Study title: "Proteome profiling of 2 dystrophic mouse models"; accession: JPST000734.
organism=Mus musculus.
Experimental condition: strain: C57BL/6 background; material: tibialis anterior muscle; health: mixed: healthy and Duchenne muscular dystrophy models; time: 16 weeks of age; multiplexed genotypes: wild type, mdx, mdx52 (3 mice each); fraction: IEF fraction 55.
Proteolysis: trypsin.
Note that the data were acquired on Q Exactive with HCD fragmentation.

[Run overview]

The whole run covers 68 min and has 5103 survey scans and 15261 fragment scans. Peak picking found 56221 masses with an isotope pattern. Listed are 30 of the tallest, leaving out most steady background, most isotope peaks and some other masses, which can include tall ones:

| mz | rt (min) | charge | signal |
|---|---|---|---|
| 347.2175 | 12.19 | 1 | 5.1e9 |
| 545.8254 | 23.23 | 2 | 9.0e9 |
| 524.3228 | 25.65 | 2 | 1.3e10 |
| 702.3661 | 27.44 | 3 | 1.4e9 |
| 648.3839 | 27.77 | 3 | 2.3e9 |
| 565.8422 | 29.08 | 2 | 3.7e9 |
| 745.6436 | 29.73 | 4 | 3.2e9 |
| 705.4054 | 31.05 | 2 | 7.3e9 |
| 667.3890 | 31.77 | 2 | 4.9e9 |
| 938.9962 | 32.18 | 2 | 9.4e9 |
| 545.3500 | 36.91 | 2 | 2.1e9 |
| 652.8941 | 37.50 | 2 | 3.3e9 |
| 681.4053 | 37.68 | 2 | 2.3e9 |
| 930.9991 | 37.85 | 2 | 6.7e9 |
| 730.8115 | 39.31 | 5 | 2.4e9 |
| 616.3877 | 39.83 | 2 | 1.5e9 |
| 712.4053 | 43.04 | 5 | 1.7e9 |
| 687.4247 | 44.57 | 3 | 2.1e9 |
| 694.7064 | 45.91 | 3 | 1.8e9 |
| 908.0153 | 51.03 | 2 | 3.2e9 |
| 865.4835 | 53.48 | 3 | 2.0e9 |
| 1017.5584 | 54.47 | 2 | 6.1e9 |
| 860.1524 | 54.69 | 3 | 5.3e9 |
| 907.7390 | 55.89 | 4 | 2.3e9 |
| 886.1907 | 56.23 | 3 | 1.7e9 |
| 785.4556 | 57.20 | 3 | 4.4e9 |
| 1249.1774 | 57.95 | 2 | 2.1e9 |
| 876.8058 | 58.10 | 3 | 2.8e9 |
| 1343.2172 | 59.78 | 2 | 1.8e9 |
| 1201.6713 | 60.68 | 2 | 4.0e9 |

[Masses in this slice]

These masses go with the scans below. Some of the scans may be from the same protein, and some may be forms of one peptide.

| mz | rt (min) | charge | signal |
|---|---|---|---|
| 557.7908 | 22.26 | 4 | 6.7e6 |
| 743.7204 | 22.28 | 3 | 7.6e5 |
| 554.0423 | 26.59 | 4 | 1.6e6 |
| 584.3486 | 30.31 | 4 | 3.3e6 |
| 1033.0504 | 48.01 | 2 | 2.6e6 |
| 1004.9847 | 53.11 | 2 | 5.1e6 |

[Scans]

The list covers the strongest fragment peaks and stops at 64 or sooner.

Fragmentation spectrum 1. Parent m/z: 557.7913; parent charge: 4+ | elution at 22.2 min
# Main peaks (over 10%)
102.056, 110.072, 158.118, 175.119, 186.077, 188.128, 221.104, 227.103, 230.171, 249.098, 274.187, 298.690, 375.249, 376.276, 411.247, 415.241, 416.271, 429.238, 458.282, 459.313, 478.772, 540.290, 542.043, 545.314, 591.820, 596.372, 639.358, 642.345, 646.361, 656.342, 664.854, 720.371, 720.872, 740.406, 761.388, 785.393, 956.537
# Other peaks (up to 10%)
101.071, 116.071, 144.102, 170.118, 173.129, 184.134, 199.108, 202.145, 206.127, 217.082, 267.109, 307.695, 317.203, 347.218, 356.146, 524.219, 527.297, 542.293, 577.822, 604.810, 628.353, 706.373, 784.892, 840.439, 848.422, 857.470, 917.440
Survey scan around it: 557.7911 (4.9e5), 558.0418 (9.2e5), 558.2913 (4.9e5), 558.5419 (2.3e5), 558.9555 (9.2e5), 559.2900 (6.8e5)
Matches:
1) (tmt)-IDRNEVPEEQEHM(ox)K(tmt) (confidence 0.99)
Source protein: 1-acyl-sn-glycerol-3-phosphate acyltransferase epsilon (Agpat5, Q9D1E8)
Matched peaks:
- 101.071: imm. Q
- 102.056: imm. E
- 110.072: imm. H
- 230.171: whole tag
- 298.690: b3-H2O²⁺
- 307.695: b3²⁺
- 356.146: int(PEE)
- 376.276: y1
- 429.238: b5²⁺
- 458.282: b2
- 459.313: y2-CH4SO
- 478.772: b6²⁺
- 527.297: b7²⁺
- 591.820: b8²⁺
- 596.372: b3-H2O
- 656.342: b9²⁺
- 720.371: b10²⁺
- 720.872: b10²⁺ isotope
- 784.892: b11²⁺
- 785.393: b11²⁺ isotope
- 840.439: b5-NH3
- 857.470: b5
- 956.537: b6

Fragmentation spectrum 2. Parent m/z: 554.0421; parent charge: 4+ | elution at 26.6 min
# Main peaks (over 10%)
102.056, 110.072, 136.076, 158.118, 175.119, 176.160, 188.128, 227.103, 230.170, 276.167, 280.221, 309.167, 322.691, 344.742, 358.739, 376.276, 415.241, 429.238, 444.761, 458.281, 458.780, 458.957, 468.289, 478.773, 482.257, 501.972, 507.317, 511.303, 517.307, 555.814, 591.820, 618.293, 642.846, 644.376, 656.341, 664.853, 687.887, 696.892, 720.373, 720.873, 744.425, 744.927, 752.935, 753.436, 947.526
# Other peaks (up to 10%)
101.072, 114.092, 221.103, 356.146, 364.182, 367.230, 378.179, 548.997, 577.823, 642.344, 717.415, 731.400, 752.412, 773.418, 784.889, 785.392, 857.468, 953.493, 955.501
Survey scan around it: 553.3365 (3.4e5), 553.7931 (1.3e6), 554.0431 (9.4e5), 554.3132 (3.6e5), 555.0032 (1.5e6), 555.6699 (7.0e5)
Matches:
1) (tmt)-IDRNEVPEEQEHMK(tmt) at M+1 (confidence 0.99)
Source protein: 1-acyl-sn-glycerol-3-phosphate acyltransferase epsilon (Agpat5, Q9D1E8)
Matched peaks:
- 101.072: imm. Q
- 102.056: imm. E
- 110.072: imm. H
- 230.170: whole tag
- 322.691: y3²⁺
- 356.146: int(PEE)
- 376.276: y1
- 429.238: b5²⁺
- 458.281: b2
- 478.773: b6²⁺
- 507.317: y2
- 591.820: b8²⁺
- 644.376: y3
- 656.341: b9²⁺
- 720.373: b10²⁺
- 720.873: b10²⁺ isotope
- 773.418: y4
- 784.889: b11²⁺
- 785.392: b11²⁺ isotope
- 857.468: b5

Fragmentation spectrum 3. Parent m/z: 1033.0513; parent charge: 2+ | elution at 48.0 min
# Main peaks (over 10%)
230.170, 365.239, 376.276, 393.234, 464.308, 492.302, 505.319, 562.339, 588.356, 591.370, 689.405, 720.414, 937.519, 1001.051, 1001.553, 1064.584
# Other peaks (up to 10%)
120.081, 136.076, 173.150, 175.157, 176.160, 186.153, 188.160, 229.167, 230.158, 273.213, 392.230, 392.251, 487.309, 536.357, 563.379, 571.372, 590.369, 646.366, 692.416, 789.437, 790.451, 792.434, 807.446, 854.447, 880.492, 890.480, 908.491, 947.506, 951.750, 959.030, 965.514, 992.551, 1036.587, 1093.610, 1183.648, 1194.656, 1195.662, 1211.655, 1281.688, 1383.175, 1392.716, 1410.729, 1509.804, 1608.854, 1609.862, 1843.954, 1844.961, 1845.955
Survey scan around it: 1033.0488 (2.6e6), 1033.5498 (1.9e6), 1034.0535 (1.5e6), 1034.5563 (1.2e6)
Matches:
1) (tmt)-YVVESTGVFTTM(ox)EK(tmt) (confidence 0.99)
Source protein: Glyceraldehyde-3-phosphate dehydrogenase (Gapdh, P16858)
Matched peaks:
- 120.081: imm. F
- 136.076: imm. Y
- 230.170: whole tag
- 365.239: a1
- 376.276: y1
- 393.234: b1
- 464.308: a2
- 487.309: y2-H2O
- 492.302: b2
- 505.319: y2
- 563.379: a3
- 588.356: y3-CH4SO
- 591.370: b3
- 689.405: y4-CH4SO
- 692.416: a4
- 720.414: b4
- 789.437: b5-H2O
- 790.451: y5-CH4SO
- 807.446: b5
- 854.447: y5
- 890.480: b6-H2O
- 908.491: b6
- 937.519: a7
- 947.506: b7-H2O
- 965.514: b7
- 1001.051: p-CH4SO²⁺
- 1001.553: p-CH4SO²⁺ isotope
- 1036.587: a8
- 1064.584: b8
- 1093.610: y8-CH4SO
- 1194.656: y9-CH4SO
- 1195.662: y9-CH4SO isotope
- 1211.655: b9
- 1281.688: y10-CH4SO
- 1410.729: y11-CH4SO
- 1509.804: y12-CH4SO

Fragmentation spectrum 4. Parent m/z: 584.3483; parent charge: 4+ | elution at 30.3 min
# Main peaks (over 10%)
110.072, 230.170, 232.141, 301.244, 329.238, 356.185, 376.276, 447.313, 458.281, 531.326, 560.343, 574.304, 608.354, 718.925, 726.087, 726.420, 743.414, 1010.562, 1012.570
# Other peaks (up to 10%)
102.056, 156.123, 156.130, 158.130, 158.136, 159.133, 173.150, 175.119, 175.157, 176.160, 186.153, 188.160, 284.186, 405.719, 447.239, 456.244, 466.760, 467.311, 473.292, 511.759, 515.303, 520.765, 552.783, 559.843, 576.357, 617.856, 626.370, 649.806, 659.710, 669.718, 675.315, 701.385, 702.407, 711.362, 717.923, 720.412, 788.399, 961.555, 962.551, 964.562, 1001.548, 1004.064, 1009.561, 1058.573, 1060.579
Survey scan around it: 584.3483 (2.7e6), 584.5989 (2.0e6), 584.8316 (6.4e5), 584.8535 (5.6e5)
Matches:
1) (tmt)-VEGLDK(tmt)DGEK(tmt)EAK(tmt) (confidence 0.99)
Source protein: Alpha-2-macroglobulin receptor-associated protein (Lrpap1, P55302)
Matched peaks:
- 102.056: imm. E
- 230.170: whole tag
- 301.244: a1
- 329.238: b1
- 376.276: y1
- 447.313: y2
- 458.281: b2
- 467.311: y4²⁺
- 515.303: b3
- 531.326: y8³⁺
- 560.343: y6²⁺
- 576.357: y3
- 608.354: b7²⁺
- 617.856: y7²⁺
- 626.370: y11³⁺
- 701.385: b9²⁺
- 743.414: b5

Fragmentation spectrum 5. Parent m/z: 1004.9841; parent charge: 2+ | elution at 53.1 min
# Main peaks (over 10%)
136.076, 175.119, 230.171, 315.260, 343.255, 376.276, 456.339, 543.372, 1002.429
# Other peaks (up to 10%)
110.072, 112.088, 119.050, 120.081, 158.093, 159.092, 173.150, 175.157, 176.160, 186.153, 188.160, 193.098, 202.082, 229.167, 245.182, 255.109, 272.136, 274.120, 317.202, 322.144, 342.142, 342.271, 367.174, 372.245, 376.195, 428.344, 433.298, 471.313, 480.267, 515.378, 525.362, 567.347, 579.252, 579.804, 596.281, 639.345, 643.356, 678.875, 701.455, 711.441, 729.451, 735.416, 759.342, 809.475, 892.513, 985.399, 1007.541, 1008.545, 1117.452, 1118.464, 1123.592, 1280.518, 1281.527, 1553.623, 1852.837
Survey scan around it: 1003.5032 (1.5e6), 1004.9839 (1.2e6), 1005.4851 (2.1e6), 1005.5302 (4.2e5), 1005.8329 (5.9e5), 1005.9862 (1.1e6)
Matches:
1) (tmt)-LISWYDNEYGYSNR (confidence 0.99)
Source protein: Glyceraldehyde-3-phosphate dehydrogenase (Gapdh, P16858)
Matched peaks:
- 112.088: imm. R-NH3
- 136.076: imm. Y
- 158.093: y1-NH3
- 159.092: imm. W
- 175.119: y1
- 202.082: int(SN)
- 230.171: whole tag
- 272.136: y2-NH3
- 274.120: int(SW)
- 315.260: a1
- 343.255: b1
- 376.195: y3
- 428.344: a2
- 456.339: b2
- 515.378: a3
- 525.362: b3-H2O
- 543.372: b3
- 579.252: y5-NH3
- 596.281: y5
- 701.455: a4
- 711.441: b4-H2O
- 729.451: b4
- 759.342: y6
- 892.513: b5
- 985.399: y8-NH3
- 1002.429: y8
- 1007.541: b6
- 1008.545: b6 isotope
- 1117.452: y9
- 1280.518: y10
- 1281.527: y10 isotope
- 1553.623: y12

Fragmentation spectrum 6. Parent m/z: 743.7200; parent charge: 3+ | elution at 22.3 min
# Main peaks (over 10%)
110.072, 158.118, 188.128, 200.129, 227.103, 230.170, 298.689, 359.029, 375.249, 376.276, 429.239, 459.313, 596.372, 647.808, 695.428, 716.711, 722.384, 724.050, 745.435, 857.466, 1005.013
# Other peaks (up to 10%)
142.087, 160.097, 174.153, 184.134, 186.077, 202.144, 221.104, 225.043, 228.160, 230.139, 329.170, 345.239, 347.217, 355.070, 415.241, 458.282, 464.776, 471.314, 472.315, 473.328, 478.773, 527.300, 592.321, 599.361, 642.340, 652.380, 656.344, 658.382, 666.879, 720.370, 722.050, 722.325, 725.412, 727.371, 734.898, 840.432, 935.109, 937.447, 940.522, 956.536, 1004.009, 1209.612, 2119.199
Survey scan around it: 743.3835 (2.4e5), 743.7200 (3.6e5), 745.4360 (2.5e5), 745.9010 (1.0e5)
Matches:
1) (tmt)-IDRNEVPEEQEHM(ox)K(tmt) at M+1 (confidence 0.95)
Source protein: 1-acyl-sn-glycerol-3-phosphate acyltransferase epsilon (Agpat5, Q9D1E8)
Matched peaks:
- 110.072: imm. H
- 230.170: whole tag
- 298.689: b3-H2O²⁺
- 376.276: y1
- 429.239: b5²⁺
- 458.282: b2
- 459.313: y2-CH4SO
- 478.773: b6²⁺
- 527.300: b7²⁺
- 596.372: b3-H2O
- 656.344: b9²⁺
- 720.370: b10²⁺
- 722.050: p-CH4SO³⁺
- 722.384: p-CH4SO³⁺ isotope
- 725.412: y4-CH4SO
- 857.466: b5
- 956.536: b6

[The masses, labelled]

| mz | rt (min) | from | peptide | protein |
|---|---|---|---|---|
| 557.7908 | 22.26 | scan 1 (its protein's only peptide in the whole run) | (tmt)-IDRNEVPEEQEHM(ox)K(tmt) | Agpat5 (rests on one peptide) |
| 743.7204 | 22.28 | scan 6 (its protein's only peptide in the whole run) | (tmt)-IDRNEVPEEQEHM(ox)K(tmt) at M+1 | Agpat5 (rests on one peptide) |
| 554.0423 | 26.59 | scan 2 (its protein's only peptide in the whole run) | (tmt)-IDRNEVPEEQEHMK(tmt) at M+1 | Agpat5 (rests on one peptide) |
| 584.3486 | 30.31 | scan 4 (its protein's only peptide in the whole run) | (tmt)-VEGLDK(tmt)DGEK(tmt)EAK(tmt) | Lrpap1 (rests on one peptide) |
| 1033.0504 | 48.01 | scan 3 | (tmt)-YVVESTGVFTTM(ox)EK(tmt) | Gapdh |
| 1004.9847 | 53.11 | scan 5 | (tmt)-LISWYDNEYGYSNR | Gapdh |

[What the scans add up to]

- Scans 3 and 5: 2 peptides of Glyceraldehyde-3-phosphate dehydrogenase (Gapdh, P16858). These scans cover residues 92-105 and 308-321 of its 333 residues.